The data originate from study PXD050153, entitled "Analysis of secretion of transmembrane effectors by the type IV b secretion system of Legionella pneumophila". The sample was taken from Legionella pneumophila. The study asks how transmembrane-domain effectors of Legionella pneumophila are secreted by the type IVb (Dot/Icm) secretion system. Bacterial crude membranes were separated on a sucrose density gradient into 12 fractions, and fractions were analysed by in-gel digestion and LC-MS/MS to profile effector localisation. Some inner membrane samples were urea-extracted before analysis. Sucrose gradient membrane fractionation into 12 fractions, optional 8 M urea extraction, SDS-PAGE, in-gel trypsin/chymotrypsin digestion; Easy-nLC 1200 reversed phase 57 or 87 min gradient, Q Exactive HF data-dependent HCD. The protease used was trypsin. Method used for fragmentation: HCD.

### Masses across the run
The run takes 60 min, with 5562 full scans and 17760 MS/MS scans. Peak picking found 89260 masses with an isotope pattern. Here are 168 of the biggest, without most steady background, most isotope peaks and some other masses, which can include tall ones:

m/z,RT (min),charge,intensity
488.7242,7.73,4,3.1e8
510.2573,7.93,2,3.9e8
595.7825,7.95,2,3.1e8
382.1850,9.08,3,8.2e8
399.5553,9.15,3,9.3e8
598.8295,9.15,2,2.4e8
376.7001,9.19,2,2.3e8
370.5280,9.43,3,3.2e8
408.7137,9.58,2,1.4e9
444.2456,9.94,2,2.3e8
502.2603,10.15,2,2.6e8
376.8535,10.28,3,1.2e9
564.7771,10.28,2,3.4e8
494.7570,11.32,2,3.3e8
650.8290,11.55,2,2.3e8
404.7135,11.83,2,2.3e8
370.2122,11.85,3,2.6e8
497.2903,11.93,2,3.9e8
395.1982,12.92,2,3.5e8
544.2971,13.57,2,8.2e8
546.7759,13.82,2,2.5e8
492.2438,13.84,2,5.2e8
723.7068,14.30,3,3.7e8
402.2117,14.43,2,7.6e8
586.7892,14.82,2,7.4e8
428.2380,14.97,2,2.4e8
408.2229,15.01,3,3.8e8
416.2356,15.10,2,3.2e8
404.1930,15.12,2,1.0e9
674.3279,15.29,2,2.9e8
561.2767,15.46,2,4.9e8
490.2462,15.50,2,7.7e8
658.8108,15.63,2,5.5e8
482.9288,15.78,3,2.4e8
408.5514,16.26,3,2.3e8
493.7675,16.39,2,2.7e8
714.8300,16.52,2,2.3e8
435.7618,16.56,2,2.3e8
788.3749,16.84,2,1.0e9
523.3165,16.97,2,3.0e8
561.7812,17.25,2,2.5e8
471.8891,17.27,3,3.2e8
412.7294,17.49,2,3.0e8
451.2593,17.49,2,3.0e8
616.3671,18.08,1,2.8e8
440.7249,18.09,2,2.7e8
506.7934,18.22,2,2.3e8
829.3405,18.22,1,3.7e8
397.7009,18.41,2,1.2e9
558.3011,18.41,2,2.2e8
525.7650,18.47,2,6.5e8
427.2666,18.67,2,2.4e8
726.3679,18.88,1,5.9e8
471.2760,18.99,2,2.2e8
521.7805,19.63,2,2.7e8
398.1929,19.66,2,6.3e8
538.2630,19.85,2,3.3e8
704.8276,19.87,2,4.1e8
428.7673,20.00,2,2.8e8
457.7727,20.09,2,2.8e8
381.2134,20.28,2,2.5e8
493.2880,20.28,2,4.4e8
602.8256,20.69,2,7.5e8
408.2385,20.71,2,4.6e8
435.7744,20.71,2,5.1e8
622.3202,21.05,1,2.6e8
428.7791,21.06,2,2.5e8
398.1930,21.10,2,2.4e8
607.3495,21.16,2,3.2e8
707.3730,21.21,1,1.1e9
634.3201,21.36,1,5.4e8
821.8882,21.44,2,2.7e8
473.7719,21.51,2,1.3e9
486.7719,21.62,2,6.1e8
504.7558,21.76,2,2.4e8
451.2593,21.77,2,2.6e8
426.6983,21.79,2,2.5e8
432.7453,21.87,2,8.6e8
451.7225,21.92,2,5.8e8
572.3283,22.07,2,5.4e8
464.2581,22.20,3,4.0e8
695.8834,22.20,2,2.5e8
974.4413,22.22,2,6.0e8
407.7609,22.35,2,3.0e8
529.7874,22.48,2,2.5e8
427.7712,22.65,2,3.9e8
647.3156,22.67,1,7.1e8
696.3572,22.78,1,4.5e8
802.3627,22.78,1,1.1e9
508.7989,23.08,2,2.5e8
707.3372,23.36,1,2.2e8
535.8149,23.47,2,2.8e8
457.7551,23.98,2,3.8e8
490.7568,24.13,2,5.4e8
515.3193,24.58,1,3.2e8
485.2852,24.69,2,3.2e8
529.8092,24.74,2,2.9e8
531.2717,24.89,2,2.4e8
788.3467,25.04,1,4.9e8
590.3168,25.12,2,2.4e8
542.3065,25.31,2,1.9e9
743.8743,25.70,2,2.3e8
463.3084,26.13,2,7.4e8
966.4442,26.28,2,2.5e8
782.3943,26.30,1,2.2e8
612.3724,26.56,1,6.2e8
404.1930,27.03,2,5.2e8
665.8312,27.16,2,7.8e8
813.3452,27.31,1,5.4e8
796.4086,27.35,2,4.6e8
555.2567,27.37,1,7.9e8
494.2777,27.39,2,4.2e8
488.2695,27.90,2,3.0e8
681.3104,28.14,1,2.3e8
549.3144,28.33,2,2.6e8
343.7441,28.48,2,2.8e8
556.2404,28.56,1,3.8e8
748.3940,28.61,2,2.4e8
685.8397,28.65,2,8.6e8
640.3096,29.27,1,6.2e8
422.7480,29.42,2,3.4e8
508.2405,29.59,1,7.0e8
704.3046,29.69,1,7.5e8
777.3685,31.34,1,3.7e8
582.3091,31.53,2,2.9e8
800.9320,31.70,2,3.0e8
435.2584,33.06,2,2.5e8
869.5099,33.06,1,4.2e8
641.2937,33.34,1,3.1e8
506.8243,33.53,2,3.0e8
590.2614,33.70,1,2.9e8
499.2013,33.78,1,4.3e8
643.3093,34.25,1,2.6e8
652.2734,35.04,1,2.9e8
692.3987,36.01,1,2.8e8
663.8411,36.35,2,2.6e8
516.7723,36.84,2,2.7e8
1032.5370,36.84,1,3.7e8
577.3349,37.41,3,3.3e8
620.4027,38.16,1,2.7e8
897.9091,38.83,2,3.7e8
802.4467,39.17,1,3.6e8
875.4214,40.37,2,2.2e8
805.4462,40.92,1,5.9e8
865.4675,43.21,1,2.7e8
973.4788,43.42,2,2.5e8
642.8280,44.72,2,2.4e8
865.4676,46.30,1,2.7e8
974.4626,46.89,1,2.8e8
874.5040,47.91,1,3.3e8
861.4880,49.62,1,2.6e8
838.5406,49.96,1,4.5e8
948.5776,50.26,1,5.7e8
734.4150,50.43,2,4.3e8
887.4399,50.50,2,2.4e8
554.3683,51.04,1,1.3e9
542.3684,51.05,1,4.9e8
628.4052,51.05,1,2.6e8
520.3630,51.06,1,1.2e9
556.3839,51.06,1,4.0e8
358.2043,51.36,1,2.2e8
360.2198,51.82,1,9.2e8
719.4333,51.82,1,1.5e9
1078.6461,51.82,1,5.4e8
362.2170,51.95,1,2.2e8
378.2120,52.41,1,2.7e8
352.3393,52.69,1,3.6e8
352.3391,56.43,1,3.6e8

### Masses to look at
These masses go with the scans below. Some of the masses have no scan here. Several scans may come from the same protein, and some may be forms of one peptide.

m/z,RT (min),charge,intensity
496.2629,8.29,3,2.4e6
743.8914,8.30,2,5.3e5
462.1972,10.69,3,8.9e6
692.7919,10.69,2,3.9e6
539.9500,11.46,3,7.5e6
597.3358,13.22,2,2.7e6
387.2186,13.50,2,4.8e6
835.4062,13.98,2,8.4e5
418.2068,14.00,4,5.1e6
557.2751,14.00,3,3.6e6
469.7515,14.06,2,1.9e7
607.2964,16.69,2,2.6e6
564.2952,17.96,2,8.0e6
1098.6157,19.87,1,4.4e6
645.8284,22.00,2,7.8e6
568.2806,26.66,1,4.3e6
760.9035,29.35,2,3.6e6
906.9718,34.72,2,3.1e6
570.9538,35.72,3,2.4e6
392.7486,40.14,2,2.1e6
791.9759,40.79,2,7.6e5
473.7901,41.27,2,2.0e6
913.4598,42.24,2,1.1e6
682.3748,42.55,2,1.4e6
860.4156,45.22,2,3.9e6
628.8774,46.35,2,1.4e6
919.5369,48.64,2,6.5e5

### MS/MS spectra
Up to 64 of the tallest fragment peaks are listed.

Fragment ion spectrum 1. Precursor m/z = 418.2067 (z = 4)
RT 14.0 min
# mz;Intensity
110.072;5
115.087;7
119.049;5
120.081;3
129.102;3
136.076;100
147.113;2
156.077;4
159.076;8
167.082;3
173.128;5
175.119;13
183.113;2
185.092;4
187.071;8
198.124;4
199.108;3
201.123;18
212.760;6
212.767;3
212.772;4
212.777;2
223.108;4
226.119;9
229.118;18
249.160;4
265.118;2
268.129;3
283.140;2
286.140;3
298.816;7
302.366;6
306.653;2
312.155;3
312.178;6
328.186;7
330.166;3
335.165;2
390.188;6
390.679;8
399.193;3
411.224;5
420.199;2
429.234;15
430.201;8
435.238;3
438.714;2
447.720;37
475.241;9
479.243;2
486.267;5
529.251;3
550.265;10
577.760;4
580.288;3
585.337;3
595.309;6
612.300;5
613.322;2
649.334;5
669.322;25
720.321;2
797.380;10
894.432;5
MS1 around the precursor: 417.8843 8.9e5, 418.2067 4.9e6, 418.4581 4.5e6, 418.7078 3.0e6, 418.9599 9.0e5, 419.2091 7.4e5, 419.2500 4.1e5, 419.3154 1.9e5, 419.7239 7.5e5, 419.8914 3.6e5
Sequence: VEVTPSYPQGHYHR - very high
Annotated peaks:
110.072  immonium H
136.076  immonium Y
167.082  PS-H2O internal
175.119  y1
185.092  PS internal
198.124  PQ-CO internal
199.108  TP internal
201.123  a2
226.119  PQ internal
229.118  b2
268.129  TPS-H2O internal
283.140  PQG internal
286.140  TPS internal
298.816  y7+++
306.653  y4++
312.155  EVT-H2O internal
312.178  y2
328.186  b3
330.166  EVT internal
335.165  y5++
390.679  y6-NH3++
399.193  y6++
411.224  b4-H2O
420.199  PQGH internal
429.234  b4
447.720  y7++
475.241  y3
529.251  y8++
595.309  b6-H2O
612.300  y4
613.322  b6
669.322  y5
720.321  PQGHYH internal
797.380  y6
894.432  y7

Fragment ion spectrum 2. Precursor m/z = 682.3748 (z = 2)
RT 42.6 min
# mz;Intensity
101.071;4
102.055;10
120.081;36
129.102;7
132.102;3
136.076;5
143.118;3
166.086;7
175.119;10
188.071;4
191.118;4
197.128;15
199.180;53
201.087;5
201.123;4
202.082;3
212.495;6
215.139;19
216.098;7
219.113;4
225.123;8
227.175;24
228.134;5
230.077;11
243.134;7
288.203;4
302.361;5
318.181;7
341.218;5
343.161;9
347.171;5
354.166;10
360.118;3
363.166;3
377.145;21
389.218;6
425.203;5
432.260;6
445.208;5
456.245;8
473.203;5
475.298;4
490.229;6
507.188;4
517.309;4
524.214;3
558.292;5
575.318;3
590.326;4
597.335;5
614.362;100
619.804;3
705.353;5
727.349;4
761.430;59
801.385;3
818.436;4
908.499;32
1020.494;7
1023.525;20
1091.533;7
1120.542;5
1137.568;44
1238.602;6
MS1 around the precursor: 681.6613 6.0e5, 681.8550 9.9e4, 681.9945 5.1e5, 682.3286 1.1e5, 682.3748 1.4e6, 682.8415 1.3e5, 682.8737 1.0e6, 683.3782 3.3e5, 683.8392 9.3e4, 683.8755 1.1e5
Sequence: LLNDFFPTQIR - very high
Annotated peaks:
101.071  immonium Q
120.081  immonium F
175.119  y1
199.180  a2
202.082  ND-CO internal
227.175  b2
228.134  LN internal
230.077  ND internal
288.203  y2
341.218  b3
343.161  LND internal
377.145  NDF internal
456.245  b4
490.229  LNDF internal
517.309  y4
524.214  NDFF internal
597.335  y5-NH3
614.362  y5
761.430  y6
908.499  y7
1023.525  y8
1120.542  y9-NH3
1137.568  y9
Probable second peptide in the scan: ELEAFSQFASDLDDATRK, 3+, precursor 681.66. Ions: b2 243.134, y4 475.298, y5 590.326, y6 705.353, y7 818.436, y9 1020.494, y10 1091.533, y11 1238.602

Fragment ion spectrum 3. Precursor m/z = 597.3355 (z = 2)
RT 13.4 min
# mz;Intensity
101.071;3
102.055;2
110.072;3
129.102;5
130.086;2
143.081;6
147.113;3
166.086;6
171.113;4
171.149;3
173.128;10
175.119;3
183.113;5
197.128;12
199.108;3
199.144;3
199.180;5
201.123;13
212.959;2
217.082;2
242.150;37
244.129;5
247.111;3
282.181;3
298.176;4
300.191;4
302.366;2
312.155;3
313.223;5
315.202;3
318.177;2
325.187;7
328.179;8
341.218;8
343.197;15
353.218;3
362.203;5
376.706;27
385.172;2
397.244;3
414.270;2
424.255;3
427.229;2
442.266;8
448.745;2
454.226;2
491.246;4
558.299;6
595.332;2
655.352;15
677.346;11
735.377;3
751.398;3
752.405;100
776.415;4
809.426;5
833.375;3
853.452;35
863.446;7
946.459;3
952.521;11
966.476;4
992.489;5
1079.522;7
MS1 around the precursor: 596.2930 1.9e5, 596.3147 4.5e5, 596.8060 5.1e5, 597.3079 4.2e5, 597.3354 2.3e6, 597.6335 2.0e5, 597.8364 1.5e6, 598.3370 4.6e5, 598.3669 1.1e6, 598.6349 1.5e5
Sequence: AAVVTPPPSQAR - very high
Annotated peaks:
101.071  immonium Q
143.081  b2
171.113  AV internal
171.149  VV-CO internal
173.128  VT-CO internal
175.119  y1
183.113  VT-H2O internal
199.108  TP internal
199.144  VV internal
201.123  VT internal
242.150  b3
282.181  VVT-H2O internal
298.176  VTP internal
300.191  VVT internal
313.223  a4
328.179  y6++
341.218  b4
376.706  y7++
397.244  VVTP internal
414.270  a5
424.255  b5-H2O
427.229  y8++
442.266  b5
558.299  y5
655.352  y6
735.377  y7-NH3
752.405  y7
853.452  y8
952.521  y9

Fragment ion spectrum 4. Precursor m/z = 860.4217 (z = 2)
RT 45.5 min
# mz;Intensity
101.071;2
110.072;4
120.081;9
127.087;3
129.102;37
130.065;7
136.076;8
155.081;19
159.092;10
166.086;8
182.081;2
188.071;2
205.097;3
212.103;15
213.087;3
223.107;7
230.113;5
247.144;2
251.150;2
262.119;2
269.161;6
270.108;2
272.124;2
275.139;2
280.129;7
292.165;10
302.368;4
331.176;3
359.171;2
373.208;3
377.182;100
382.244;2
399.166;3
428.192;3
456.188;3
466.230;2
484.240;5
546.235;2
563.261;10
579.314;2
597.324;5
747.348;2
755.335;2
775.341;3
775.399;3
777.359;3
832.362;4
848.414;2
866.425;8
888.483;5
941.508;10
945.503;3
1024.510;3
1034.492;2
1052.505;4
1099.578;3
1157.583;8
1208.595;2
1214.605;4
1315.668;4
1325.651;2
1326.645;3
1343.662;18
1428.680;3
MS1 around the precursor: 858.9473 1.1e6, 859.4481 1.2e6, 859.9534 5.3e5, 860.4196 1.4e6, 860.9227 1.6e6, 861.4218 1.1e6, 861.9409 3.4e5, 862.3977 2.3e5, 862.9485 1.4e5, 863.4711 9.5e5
Sequence: VGDSFDGTPEGYIIHL - moderate
Annotated peaks:
110.072  immonium H
120.081  immonium F
129.102  a2
136.076  immonium Y
251.150  y2-H2O
269.161  y2
272.124  b3
382.244  y3
941.508  y8
1099.578  y10
1214.605  y11
1343.662  y12-H2O

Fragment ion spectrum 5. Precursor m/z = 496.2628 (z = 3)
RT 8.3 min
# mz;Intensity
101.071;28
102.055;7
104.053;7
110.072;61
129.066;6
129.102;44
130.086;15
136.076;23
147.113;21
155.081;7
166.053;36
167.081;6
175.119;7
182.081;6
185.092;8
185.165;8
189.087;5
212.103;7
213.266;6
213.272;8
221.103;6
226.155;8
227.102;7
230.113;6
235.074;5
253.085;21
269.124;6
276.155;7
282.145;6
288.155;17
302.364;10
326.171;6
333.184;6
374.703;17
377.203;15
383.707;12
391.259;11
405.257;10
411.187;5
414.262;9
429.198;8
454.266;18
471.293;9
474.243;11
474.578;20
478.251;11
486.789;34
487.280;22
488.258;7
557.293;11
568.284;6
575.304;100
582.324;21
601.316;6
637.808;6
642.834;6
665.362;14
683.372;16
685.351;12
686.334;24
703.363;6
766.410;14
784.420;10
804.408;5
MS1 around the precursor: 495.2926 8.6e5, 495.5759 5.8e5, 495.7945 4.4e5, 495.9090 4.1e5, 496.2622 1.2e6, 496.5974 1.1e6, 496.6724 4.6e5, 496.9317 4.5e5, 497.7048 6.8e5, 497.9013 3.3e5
Sequence: KPEVQTTQPTTEK - very high
Annotated peaks:
101.071  immonium Q
102.055  immonium E
129.102  y1-H2O
130.086  y1-NH3
147.113  y1
212.103  QT-H2O internal
226.155  b2
227.102  PE internal
230.113  QT internal
276.155  y2
288.155  y5++
326.171  PEV internal
333.184  b6-H2O++
377.203  y3
383.707  b7-H2O++
429.198  PTTE internal
454.266  b4
478.251  y4
557.293  y5-H2O
575.304  y5
582.324  b5
665.362  b6-H2O
683.372  b6
685.351  y6-H2O
686.334  y6-NH3
703.363  y6
766.410  b7-H2O
784.420  b7
804.408  y7

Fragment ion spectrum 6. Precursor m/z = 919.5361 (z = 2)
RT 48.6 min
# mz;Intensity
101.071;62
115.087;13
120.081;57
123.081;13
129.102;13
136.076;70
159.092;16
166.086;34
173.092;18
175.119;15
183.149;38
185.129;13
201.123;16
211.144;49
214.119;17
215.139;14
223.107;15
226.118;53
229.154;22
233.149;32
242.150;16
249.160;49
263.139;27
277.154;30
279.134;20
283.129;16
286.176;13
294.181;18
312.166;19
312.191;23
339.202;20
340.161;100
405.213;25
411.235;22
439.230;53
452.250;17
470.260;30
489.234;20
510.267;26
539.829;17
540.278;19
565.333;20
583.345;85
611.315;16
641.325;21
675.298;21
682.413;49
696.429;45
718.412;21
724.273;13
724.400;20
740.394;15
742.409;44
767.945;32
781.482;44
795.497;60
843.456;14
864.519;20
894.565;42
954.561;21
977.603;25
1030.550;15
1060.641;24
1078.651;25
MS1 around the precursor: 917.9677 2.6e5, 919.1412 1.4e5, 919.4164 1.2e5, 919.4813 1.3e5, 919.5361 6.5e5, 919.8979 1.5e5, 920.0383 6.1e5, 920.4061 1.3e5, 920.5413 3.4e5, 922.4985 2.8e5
Sequence: IPLTSAIVVTTPQNVATL - high
Annotated peaks:
101.071  immonium Q
183.149  a2
211.144  b2
215.139  y2-H2O
233.149  y2
286.176  y3-H2O
294.181  PLT-H2O internal
312.191  PLT internal
340.161  PQN internal
439.230  PQNV internal
470.260  PLTSA internal
510.267  PQNVA internal
565.333  b6-H2O
583.345  b6
611.315  PQNVAT internal
696.429  b7
724.400  y7-H2O
742.409  y7
795.497  b8
843.456  y8
894.565  b9
977.603  b10-H2O
1078.651  b11-H2O

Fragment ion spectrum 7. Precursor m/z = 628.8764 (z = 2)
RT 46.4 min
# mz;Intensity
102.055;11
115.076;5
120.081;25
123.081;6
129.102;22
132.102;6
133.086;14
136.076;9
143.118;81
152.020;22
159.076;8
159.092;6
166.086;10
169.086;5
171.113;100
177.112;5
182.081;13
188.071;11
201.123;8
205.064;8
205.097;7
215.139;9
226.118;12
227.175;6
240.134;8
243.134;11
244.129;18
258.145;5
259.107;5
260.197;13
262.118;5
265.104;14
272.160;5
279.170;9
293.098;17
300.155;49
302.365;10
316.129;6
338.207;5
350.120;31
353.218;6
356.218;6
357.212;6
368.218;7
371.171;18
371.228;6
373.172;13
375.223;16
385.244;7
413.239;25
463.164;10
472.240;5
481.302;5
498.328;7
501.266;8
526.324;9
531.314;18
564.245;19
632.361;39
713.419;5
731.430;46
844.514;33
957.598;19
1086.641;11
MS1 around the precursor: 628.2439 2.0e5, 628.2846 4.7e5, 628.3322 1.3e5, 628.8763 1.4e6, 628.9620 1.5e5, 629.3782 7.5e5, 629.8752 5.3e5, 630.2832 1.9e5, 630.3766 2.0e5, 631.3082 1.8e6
Sequence: GLELLVTGVDKL - very high
Annotated peaks:
102.055  immonium E
132.102  y1
143.118  a2
159.076  TG internal
171.113  b2
201.123  VT internal
215.139  LE-CO internal
227.175  LL internal
240.134  VTG-H2O internal
243.134  LE internal
244.129  DK internal
258.145  VTG internal
260.197  y2
272.160  a3
300.155  b3
338.207  LEL-H2O internal
356.218  LEL internal
357.212  y3-H2O
371.228  LVTG internal
373.172  TGVD internal
375.223  y3
385.244  a4
413.239  b4
498.328  a5
526.324  b5
531.314  y5
632.361  y6
713.419  y7-H2O
731.430  y7
844.514  y8
957.598  y9
1086.641  y10

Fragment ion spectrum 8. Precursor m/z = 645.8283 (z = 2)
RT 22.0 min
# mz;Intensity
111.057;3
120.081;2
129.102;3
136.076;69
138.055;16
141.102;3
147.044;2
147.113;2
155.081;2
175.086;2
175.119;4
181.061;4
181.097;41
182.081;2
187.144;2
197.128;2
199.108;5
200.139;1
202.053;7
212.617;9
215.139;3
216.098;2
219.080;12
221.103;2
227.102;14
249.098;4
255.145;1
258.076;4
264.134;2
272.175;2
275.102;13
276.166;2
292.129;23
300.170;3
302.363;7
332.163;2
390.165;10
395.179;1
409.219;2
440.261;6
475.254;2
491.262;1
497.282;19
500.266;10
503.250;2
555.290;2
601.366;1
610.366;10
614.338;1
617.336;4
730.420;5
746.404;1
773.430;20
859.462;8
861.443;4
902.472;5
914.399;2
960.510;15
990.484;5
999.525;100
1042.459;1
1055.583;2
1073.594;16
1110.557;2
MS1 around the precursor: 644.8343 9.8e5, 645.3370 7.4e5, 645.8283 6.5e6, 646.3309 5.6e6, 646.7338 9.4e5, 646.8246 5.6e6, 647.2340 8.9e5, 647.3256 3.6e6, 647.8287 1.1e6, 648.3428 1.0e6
Sequence: YQPEYLGPAPR - very high
Annotated peaks:
136.076  immonium Y
155.081  GP internal
175.119  y1
199.108  PE-CO internal
227.102  PE internal
255.145  y2-NH3
264.134  a2
272.175  y2
275.102  b2-NH3
292.129  b2
390.165  PEY internal
440.261  y4
491.262  y9-H2O++
497.282  y5
500.266  y9++
503.250  PEYL internal
555.290  y10-H2O++
610.366  y6
773.430  y7
902.472  y8
999.525  y9
1110.557  y10-NH3

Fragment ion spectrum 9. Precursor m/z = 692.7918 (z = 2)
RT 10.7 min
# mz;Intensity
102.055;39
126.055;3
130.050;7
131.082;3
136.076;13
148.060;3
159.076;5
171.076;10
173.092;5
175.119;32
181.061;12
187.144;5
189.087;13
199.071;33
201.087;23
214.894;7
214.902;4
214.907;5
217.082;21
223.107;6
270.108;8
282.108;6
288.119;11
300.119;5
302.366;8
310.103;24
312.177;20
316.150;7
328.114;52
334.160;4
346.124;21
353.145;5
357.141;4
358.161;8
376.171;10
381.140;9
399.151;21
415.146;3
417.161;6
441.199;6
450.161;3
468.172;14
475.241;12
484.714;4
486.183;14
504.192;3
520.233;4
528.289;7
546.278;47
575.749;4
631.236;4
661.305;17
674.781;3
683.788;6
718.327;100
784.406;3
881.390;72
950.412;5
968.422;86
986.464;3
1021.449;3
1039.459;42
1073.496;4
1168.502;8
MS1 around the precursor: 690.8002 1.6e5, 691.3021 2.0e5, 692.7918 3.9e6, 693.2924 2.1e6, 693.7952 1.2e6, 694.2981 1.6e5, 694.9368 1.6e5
Sequence: ESEASYGDAYHR - very high
Annotated peaks:
102.055  a1
131.082  AS-CO internal
136.076  immonium Y
159.076  AS internal
173.092  EA-CO internal
175.119  y1
189.087  a2
199.071  b2-H2O
201.087  EA internal
217.082  b2
270.108  SEA-H2O internal
288.119  SEA internal
312.177  y2
328.114  b3-H2O
346.124  b3
399.151  b4-H2O
417.161  b4
441.199  y7++
475.241  y3
484.714  y8++
486.183  b5-H2O
504.192  b5
520.233  y9++
546.278  y4
575.749  y10-H2O++
661.305  y5
683.788  parent-H2O++
718.327  y6
881.390  y7
950.412  y8-H2O
968.422  y8
1021.449  y9-H2O
1039.459  y9
1168.502  y10

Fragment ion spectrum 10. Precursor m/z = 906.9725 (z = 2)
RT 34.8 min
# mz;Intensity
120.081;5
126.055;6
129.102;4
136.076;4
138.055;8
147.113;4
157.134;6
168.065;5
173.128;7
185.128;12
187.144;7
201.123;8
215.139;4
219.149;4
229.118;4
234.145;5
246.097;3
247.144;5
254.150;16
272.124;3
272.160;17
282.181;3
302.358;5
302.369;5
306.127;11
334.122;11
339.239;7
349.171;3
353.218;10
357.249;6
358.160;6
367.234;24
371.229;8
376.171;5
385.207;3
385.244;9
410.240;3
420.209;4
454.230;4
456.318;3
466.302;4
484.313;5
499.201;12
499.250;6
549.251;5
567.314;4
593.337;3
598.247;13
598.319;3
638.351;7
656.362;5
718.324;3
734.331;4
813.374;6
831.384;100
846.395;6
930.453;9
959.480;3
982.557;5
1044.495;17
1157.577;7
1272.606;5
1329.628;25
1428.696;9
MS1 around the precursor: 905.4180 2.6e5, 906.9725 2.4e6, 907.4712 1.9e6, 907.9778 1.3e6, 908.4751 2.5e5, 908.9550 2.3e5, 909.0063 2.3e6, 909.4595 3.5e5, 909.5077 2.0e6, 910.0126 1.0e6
Sequence: ALSIVGDINVPGQEADSK - very high
Annotated peaks:
129.102  y1-H2O
147.113  y1
157.134  a2
173.128  LS-CO internal
185.128  b2
201.123  LS internal
229.118  DI internal
234.145  y2
254.150  b3-H2O
272.124  VGD internal
272.160  b3
349.171  y3
357.249  a4
367.234  b4-H2O
385.207  IVGD internal
385.244  b4
420.209  y4
456.318  a5
466.302  b5-H2O
484.313  b5
549.251  y5
598.247  PGQEAD internal
638.351  b7-H2O
656.362  b7
734.331  y7
813.374  y8-H2O
831.384  y8
930.453  y9
982.557  b10
1044.495  y10
1157.577  y11
1272.606  y12
1329.628  y13
1428.696  y14

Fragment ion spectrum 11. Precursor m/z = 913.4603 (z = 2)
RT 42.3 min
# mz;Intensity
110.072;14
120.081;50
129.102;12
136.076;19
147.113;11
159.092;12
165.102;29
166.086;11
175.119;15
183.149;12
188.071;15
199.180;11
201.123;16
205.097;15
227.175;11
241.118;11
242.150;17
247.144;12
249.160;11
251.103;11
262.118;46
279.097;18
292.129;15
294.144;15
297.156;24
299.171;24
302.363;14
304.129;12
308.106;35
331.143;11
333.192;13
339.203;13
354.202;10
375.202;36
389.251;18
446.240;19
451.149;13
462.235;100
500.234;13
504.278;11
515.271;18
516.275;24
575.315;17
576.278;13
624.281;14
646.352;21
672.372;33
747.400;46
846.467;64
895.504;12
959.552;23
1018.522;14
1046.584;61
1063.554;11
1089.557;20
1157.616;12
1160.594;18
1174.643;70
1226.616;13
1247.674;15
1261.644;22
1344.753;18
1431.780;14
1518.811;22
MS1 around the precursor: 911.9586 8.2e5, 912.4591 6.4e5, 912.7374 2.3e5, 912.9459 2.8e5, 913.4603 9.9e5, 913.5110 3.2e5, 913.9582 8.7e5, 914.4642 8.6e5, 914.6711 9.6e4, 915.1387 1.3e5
Sequence: FC[Carbamidomethyl]SSGIQSIVTAADTIR - very high
Annotated peaks:
120.081  immonium F
175.119  y1
299.171  GIQ internal
308.106  b2
389.251  y3
504.278  y4
575.315  y5
646.352  y6
747.400  y7
846.467  y8
959.552  y9
1046.584  y10
1157.616  y11-NH3
1174.643  y11
1344.753  y13
1431.780  y14
1518.811  y15

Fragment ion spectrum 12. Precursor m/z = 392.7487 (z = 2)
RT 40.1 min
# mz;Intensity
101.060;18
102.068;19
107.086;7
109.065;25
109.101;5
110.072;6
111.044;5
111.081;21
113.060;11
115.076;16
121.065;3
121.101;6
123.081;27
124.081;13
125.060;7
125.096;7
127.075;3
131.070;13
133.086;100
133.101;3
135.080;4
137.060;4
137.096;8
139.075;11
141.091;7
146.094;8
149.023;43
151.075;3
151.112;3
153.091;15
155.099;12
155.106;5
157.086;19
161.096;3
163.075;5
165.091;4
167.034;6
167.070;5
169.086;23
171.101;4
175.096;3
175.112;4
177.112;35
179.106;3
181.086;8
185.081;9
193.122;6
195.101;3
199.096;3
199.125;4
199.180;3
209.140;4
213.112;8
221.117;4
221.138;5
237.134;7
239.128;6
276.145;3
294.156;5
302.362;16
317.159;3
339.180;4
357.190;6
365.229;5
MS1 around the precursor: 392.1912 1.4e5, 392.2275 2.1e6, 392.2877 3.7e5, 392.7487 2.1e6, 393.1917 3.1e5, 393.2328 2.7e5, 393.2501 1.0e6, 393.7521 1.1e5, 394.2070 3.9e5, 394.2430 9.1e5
Sequence: unknown

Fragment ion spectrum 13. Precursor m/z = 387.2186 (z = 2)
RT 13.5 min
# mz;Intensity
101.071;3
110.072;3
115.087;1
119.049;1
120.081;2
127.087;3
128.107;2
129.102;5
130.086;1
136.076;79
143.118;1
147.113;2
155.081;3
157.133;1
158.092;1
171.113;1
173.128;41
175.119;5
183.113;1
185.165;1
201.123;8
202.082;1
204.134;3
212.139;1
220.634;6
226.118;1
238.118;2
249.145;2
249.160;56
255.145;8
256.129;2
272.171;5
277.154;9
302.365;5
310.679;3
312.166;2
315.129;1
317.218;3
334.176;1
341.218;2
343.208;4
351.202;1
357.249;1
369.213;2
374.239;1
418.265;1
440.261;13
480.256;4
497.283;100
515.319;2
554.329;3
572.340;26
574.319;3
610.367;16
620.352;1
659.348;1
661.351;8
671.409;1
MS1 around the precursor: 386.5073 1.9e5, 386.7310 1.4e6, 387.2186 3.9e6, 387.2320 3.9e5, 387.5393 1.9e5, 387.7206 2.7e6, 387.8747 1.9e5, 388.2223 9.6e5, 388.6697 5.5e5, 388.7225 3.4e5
Against scan 8, this peptide measures about 517.22 Da lighter. Recurring here: that scan's y1, y2, y4, y5 and y6.
Sequence: YLGPAPR - very high
Annotated peaks:
127.087  GP-CO internal
136.076  immonium Y
143.118  LG-CO internal
155.081  GP internal
158.092  y1-NH3
171.113  LG internal
175.119  y1
220.634  y4++
226.118  GPA internal
249.145  y5++
249.160  a2
255.145  y2-NH3
272.171  y2
277.154  b2
334.176  b3
343.208  y3
440.261  y4
480.256  y5-NH3
497.283  y5
610.367  y6

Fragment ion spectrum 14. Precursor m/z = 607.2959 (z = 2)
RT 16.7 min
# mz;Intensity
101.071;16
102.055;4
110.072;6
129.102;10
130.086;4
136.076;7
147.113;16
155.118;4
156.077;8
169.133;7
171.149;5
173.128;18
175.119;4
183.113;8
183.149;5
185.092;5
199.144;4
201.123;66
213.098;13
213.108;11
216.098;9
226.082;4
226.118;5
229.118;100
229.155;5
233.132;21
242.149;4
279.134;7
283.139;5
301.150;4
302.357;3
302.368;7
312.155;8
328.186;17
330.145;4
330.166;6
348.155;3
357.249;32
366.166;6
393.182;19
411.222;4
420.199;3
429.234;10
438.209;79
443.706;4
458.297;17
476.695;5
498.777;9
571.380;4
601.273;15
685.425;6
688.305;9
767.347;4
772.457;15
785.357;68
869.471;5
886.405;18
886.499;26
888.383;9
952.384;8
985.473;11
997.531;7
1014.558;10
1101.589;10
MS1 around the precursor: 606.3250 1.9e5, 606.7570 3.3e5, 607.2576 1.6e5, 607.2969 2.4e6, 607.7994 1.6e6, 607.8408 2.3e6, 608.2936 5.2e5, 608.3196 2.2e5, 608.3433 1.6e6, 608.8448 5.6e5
Compared with scan 1, this peptide measures about 456.22 Da lighter. Shared peaks include scan 1's b2, b3 and b4. Moved by the same mass: that scan's y4 to 156.077 (y1 here), y5 to 213.098 (y2 here), y7 to 438.209 (y4 here).
Sequence: VEVTPSYPQGH - very high
Annotated peaks:
101.071  immonium Q
102.055  immonium E
110.072  immonium H
136.076  immonium Y
156.077  y1
185.092  PS internal
201.123  a2
213.098  y2
226.118  PQ internal
229.118  b2
283.139  PQG internal
312.155  EVT-H2O internal
328.186  b3
330.145  PSY-H2O internal
330.166  EVT internal
348.155  PSY internal
393.182  y7++
411.222  b4-H2O
420.199  y4-H2O
429.234  b4
438.209  y4
443.706  y8++
601.273  y5
688.305  y6
767.347  y7-H2O
785.357  y7
886.405  y8
985.473  y9

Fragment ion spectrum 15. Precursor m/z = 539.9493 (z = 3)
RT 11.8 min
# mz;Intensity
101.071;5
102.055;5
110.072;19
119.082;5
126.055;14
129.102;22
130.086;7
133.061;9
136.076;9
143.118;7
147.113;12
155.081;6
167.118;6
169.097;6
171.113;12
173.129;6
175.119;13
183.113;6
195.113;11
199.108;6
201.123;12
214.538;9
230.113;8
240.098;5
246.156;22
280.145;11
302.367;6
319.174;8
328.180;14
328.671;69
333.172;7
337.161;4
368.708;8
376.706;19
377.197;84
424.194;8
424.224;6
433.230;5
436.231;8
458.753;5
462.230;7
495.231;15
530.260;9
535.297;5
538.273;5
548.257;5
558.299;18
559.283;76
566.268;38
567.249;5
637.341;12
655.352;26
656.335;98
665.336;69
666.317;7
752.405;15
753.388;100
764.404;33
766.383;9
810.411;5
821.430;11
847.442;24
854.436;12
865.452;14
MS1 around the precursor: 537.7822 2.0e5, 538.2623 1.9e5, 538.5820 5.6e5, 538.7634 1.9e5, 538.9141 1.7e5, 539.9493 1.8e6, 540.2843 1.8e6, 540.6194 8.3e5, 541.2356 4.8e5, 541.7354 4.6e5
Sequence: TQGHAAVVTPPPSQ[Deamidated]AR - very high
Annotated peaks:
101.071  immonium Q
110.072  immonium H
143.118  AV-CO internal
167.118  PP-CO internal
171.113  AV internal
173.129  VT-CO internal
175.119  y1
183.113  VT-H2O internal
195.113  PP internal
199.108  TP internal
201.123  VT internal
230.113  b2
246.156  y2
280.145  y5++
328.671  y6++
333.172  b7++
337.161  GHAA internal
377.197  y7++
424.194  b4
424.224  b9-H2O++
433.230  b9++
462.230  y4
495.231  b5
538.273  a6
548.257  b6-H2O
559.283  y5
566.268  b6
637.341  a7
656.335  y6
665.336  b7
753.388  y7
764.404  b8
847.442  b9-H2O
854.436  y8
865.452  b9

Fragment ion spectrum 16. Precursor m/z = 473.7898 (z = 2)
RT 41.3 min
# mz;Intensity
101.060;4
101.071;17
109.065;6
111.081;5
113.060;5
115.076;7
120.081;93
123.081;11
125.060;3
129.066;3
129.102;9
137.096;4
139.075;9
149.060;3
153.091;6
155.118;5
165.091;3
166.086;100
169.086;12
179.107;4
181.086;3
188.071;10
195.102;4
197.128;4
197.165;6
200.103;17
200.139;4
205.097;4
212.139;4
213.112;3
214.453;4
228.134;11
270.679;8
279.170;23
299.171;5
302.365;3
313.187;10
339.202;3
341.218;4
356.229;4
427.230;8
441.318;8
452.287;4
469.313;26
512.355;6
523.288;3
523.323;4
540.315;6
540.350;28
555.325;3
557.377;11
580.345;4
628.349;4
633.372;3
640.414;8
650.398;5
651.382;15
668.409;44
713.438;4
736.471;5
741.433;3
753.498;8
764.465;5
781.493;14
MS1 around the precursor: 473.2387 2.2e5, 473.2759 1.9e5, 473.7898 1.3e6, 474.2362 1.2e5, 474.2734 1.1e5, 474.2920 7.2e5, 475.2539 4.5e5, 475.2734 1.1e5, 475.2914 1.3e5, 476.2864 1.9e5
Sequence: KINIAQLF - high; else KLNIAQLF - very low
Leucine and isoleucine cannot be told apart here.
Annotated peaks, assuming the first:
101.071  immonium Q
120.081  immonium F
166.086  y1
200.103  AQ internal
200.139  IN-CO internal
228.134  IN internal
270.679  b5++
279.170  y2
299.171  NIA internal
313.187  IAQ internal
339.202  b3-NH3
341.218  INI internal
356.229  b3
427.230  NIAQ internal
441.318  a4
452.287  b4-NH3
469.313  b4
512.355  a5
523.323  b5-NH3
540.350  b5
640.414  a6
650.398  b6-H2O
651.382  b6-NH3
668.409  b6
753.498  a7
764.465  b7-NH3
781.493  b7

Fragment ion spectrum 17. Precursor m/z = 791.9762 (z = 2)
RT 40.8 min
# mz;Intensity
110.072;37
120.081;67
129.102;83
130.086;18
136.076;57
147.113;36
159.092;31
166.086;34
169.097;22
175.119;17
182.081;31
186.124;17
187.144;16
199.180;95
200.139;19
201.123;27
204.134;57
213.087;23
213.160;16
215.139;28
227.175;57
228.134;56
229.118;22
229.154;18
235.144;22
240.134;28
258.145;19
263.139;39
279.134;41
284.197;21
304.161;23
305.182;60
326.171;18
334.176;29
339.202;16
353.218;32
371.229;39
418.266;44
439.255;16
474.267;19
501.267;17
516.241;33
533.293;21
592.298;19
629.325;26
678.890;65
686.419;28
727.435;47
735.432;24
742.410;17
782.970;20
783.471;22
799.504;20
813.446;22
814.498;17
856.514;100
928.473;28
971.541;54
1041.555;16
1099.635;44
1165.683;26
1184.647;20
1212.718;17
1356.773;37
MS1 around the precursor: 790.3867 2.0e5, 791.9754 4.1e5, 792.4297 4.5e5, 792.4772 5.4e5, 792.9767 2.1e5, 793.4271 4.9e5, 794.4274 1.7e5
Sequence: LIGSLKDPLLDLTGK - very high
Annotated peaks:
129.102  y1-H2O
130.086  y1-NH3
147.113  y1
186.124  y2-H2O
187.144  LT-CO internal
199.180  a2
201.123  SL internal
204.134  y2
213.087  DP internal
215.139  LT internal
227.175  b2
229.118  LD internal
240.134  IGS-H2O internal
258.145  IGS internal
284.197  b3
305.182  y3
326.171  DPL internal
353.218  b4-H2O
371.229  b4
418.266  y4
439.255  DPLL internal
533.293  y5
678.890  y13++
727.435  b7
735.432  y14++
782.970  parent-H2O++
783.471  parent-H2O++ isotope
856.514  y8
971.541  y9
1099.635  y10
1165.683  b11
1212.718  y11
1356.773  y13

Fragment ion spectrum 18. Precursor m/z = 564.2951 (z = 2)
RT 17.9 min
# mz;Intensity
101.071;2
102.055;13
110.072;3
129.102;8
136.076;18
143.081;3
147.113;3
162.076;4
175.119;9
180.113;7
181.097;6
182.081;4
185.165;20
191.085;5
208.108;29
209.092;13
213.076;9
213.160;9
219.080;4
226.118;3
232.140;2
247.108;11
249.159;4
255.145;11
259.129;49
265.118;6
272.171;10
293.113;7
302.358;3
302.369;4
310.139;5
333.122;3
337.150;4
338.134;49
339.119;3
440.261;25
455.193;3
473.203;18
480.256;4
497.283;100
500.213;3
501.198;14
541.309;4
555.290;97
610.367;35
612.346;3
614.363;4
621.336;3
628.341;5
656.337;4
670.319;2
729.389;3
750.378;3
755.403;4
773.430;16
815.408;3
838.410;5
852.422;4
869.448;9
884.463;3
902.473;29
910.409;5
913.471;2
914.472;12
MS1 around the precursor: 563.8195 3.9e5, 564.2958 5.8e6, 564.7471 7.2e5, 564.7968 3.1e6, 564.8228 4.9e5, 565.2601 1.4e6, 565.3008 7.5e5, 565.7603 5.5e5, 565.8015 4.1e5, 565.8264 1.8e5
Compared with scan 8, the neutral mass is about 163.07 Da lighter. The peaks in common include that scan's y1, y2, y4, y5, y6, y7 and y8.
Sequence: QPEYLGPAPR - very high
Annotated peaks:
101.071  a1
102.055  immonium E
136.076  immonium Y
175.119  y1
208.108  b2-H2O
209.092  b2-NH3
226.118  b2
255.145  y2-NH3
265.118  EY-CO internal
272.171  y2
293.113  EY internal
337.150  b3-H2O
338.134  b3-NH3
440.261  y4
480.256  y5-NH3
497.283  y5
500.213  b4-H2O
501.198  b4-NH3
555.290  parent-H2O++
610.367  y6
670.319  b6-H2O
773.430  y7
838.410  b8-H2O
884.463  y8-H2O
902.473  y8

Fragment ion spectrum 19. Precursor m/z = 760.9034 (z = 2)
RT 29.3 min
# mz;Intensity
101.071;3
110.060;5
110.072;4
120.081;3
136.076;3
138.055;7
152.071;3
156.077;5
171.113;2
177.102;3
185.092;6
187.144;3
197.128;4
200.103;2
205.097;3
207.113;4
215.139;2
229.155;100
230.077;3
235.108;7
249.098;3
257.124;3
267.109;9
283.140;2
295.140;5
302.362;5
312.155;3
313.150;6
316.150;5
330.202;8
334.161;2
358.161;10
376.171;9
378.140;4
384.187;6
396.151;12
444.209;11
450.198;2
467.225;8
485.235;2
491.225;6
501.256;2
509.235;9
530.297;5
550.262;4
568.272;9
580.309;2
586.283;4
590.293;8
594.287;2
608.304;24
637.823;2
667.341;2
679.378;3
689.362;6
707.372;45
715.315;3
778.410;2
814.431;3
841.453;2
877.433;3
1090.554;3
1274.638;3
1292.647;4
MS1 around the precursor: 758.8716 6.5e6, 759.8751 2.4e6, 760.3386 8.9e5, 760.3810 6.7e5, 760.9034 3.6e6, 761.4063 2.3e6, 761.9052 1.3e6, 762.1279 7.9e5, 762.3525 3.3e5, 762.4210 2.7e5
Sequence: EHEIVVPSQATTPL - very high
Annotated peaks:
101.071  immonium Q
110.072  immonium H
185.092  PS internal
197.128  VP internal
200.103  QA internal
229.155  y2
249.098  b2-H2O
267.109  b2
295.140  PSQ-H2O internal
313.150  PSQ internal
330.202  y3
378.140  b3-H2O
384.187  PSQA internal
396.151  b3
485.235  PSQAT internal
491.225  b4-H2O
501.256  b9-H2O++
509.235  b4
580.309  a5
586.283  PSQATT internal
590.293  b5-H2O
608.304  b5
637.823  b12-H2O++
679.378  a6
689.362  b6-H2O
707.372  b6
814.431  y8
1090.554  b10
1274.638  b12-H2O
1292.647  b12

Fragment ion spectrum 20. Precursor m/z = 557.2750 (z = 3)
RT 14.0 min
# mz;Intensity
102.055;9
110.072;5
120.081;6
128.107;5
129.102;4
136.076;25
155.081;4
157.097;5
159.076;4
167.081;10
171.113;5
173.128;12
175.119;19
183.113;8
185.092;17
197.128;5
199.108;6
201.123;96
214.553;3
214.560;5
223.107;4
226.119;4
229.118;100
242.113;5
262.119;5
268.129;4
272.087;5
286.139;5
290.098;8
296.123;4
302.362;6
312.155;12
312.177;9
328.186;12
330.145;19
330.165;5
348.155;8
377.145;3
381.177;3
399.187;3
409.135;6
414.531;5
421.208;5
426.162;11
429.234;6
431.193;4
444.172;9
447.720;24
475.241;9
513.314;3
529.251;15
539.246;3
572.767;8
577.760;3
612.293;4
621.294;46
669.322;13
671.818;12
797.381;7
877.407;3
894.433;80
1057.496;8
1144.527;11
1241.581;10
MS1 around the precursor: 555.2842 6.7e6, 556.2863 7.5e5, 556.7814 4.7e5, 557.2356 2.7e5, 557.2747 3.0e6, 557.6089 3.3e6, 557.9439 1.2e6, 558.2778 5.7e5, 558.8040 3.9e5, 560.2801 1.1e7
Same neutral mass as scan 1, at another charge and at about the same time. The peaks in common include scan 1's y2, y3, y4, y5, y6, y7, y7++ and y8++.
Sequence: VEVTPSYPQGHYHR - very high
Annotated peaks:
102.055  immonium E
110.072  immonium H
136.076  immonium Y
157.097  PS-CO internal
167.081  PS-H2O internal
171.113  TP-CO internal
175.119  y1
185.092  PS internal
199.108  TP internal
201.123  a2
226.119  PQ internal
229.118  b2
268.129  TPS-H2O internal
286.139  TPS internal
312.155  EVT-H2O internal
312.177  y2
328.186  b3
330.145  PSY-H2O internal
330.165  EVT internal
348.155  PSY internal
429.234  b4
447.720  y7++
475.241  y3
529.251  y8++
572.767  y9++
612.293  y4
621.294  y10++
669.322  y5
671.818  y11++
797.381  y6
877.407  y7-NH3
894.433  y7
1057.496  y8
1144.527  y9
1241.581  y10

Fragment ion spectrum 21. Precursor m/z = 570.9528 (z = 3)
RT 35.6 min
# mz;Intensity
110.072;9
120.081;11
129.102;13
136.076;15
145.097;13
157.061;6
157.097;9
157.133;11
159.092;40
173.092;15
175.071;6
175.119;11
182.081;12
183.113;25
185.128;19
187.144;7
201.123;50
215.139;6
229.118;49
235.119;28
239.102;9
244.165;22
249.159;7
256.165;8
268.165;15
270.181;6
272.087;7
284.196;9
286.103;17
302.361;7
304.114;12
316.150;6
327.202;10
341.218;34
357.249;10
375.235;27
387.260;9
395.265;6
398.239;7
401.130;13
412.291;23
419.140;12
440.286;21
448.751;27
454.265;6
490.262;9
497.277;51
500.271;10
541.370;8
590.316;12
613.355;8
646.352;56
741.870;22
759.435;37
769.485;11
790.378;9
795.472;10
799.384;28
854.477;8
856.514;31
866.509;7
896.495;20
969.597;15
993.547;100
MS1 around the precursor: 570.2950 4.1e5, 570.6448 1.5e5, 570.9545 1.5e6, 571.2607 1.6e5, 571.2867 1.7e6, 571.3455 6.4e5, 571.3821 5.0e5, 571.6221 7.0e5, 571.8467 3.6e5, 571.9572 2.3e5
Sequence: IDSSEWPHLGVDLSR - very high
Annotated peaks:
110.072  immonium H
129.102  GV-CO internal
157.061  SS-H2O internal
157.097  GV internal
159.092  immonium W
175.071  SS internal
175.119  y1
201.123  a2
229.118  b2
235.119  PH internal
270.181  LGV internal
286.103  SSE-H2O internal
304.114  SSE internal
316.150  b3
375.235  y3
419.140  DSSE internal
448.751  y8++
490.262  y4
497.277  y9++
590.316  y10++
646.352  y6
741.870  y13++
759.435  y7
790.378  y14-H2O++
799.384  y14++
896.495  y8
993.547  y9

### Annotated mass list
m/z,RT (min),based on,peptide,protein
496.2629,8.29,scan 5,KPEVQTTQPTTEK,SdeD (Q5ZSK8)
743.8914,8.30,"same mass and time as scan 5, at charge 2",KPEVQTTQPTTEK,SdeD (Q5ZSK8)
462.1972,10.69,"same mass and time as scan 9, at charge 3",ESEASYGDAYHR,SdeD (Q5ZSK8)
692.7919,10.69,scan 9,ESEASYGDAYHR,SdeD (Q5ZSK8)
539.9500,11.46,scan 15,TQGHAAVVTPPPSQ[Deamidated]AR,Uncharacterized protein (A0A2S6F1F1)
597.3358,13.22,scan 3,AAVVTPPPSQAR,Uncharacterized protein (A0A2S6F1F1)
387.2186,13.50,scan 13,YLGPAPR,Uncharacterized protein (A0A2S6F1F1)
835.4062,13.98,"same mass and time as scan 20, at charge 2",VEVTPSYPQGHYHR,Uncharacterized protein (A0A2S6F1F1)
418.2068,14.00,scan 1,VEVTPSYPQGHYHR,Uncharacterized protein (A0A2S6F1F1)
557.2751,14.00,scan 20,VEVTPSYPQGHYHR,Uncharacterized protein (A0A2S6F1F1)
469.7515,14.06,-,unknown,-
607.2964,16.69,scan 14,VEVTPSYPQGH,Uncharacterized protein (A0A2S6F1F1)
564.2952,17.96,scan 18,QPEYLGPAPR,Uncharacterized protein (A0A2S6F1F1)
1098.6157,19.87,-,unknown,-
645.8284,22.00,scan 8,YQPEYLGPAPR,Uncharacterized protein (A0A2S6F1F1)
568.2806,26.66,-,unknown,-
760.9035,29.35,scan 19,EHEIVVPSQATTPL,SdeD (Q5ZSK8)
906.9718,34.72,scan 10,ALSIVGDINVPGQEADSK,SdeD (Q5ZSK8)
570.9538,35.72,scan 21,IDSSEWPHLGVDLSR,SdeD (Q5ZSK8)
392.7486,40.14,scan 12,unknown,-
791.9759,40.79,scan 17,LIGSLKDPLLDLTGK,apbC
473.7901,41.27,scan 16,KINIAQLF,SdeD (Q5ZSK8)
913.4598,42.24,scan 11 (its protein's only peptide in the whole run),FC[Carbamidomethyl]SSGIQSIVTAADTIR,acetyl-CoA C-acyltransferase (A0AAN5SZJ9) (rests on one peptide)
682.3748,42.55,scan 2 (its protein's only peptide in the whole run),LLNDFFPTQIR,tphB (rests on one peptide)
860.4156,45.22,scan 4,VGDSFDGTPEGYIIHL (uncertain),"SdeD (Q5ZSK8), if the peptide is right"
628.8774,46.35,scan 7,GLELLVTGVDKL,Flagellar motor protein (A0AAN5SV43)
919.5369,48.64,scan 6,IPLTSAIVVTTPQNVATL,apbC

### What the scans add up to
- Scans 1, 3, 8, 13, 14, 15, 18 and 20: 7 peptides of Uncharacterized protein (C3928_04340, A0A2S6F1F1). These scans cover residues 25-49 and 76-91 of its 145 residues.
- Scans 5, 9, 10, 16, 19 and 21: 6 peptides of SdeD (lpg2509, Q5ZSK8). These scans cover residues 126-133, 139-150, 262-276, 280-297, 347-360 and 381-393 of its 397 residues. Scan 4 may belong here too.
- Scans 6 and 17: 2 peptides of Iron-sulfur cluster carrier protein (apbC, A0A2S6F6H7). These scans cover residues 10-24 and 226-243 of its 357 residues.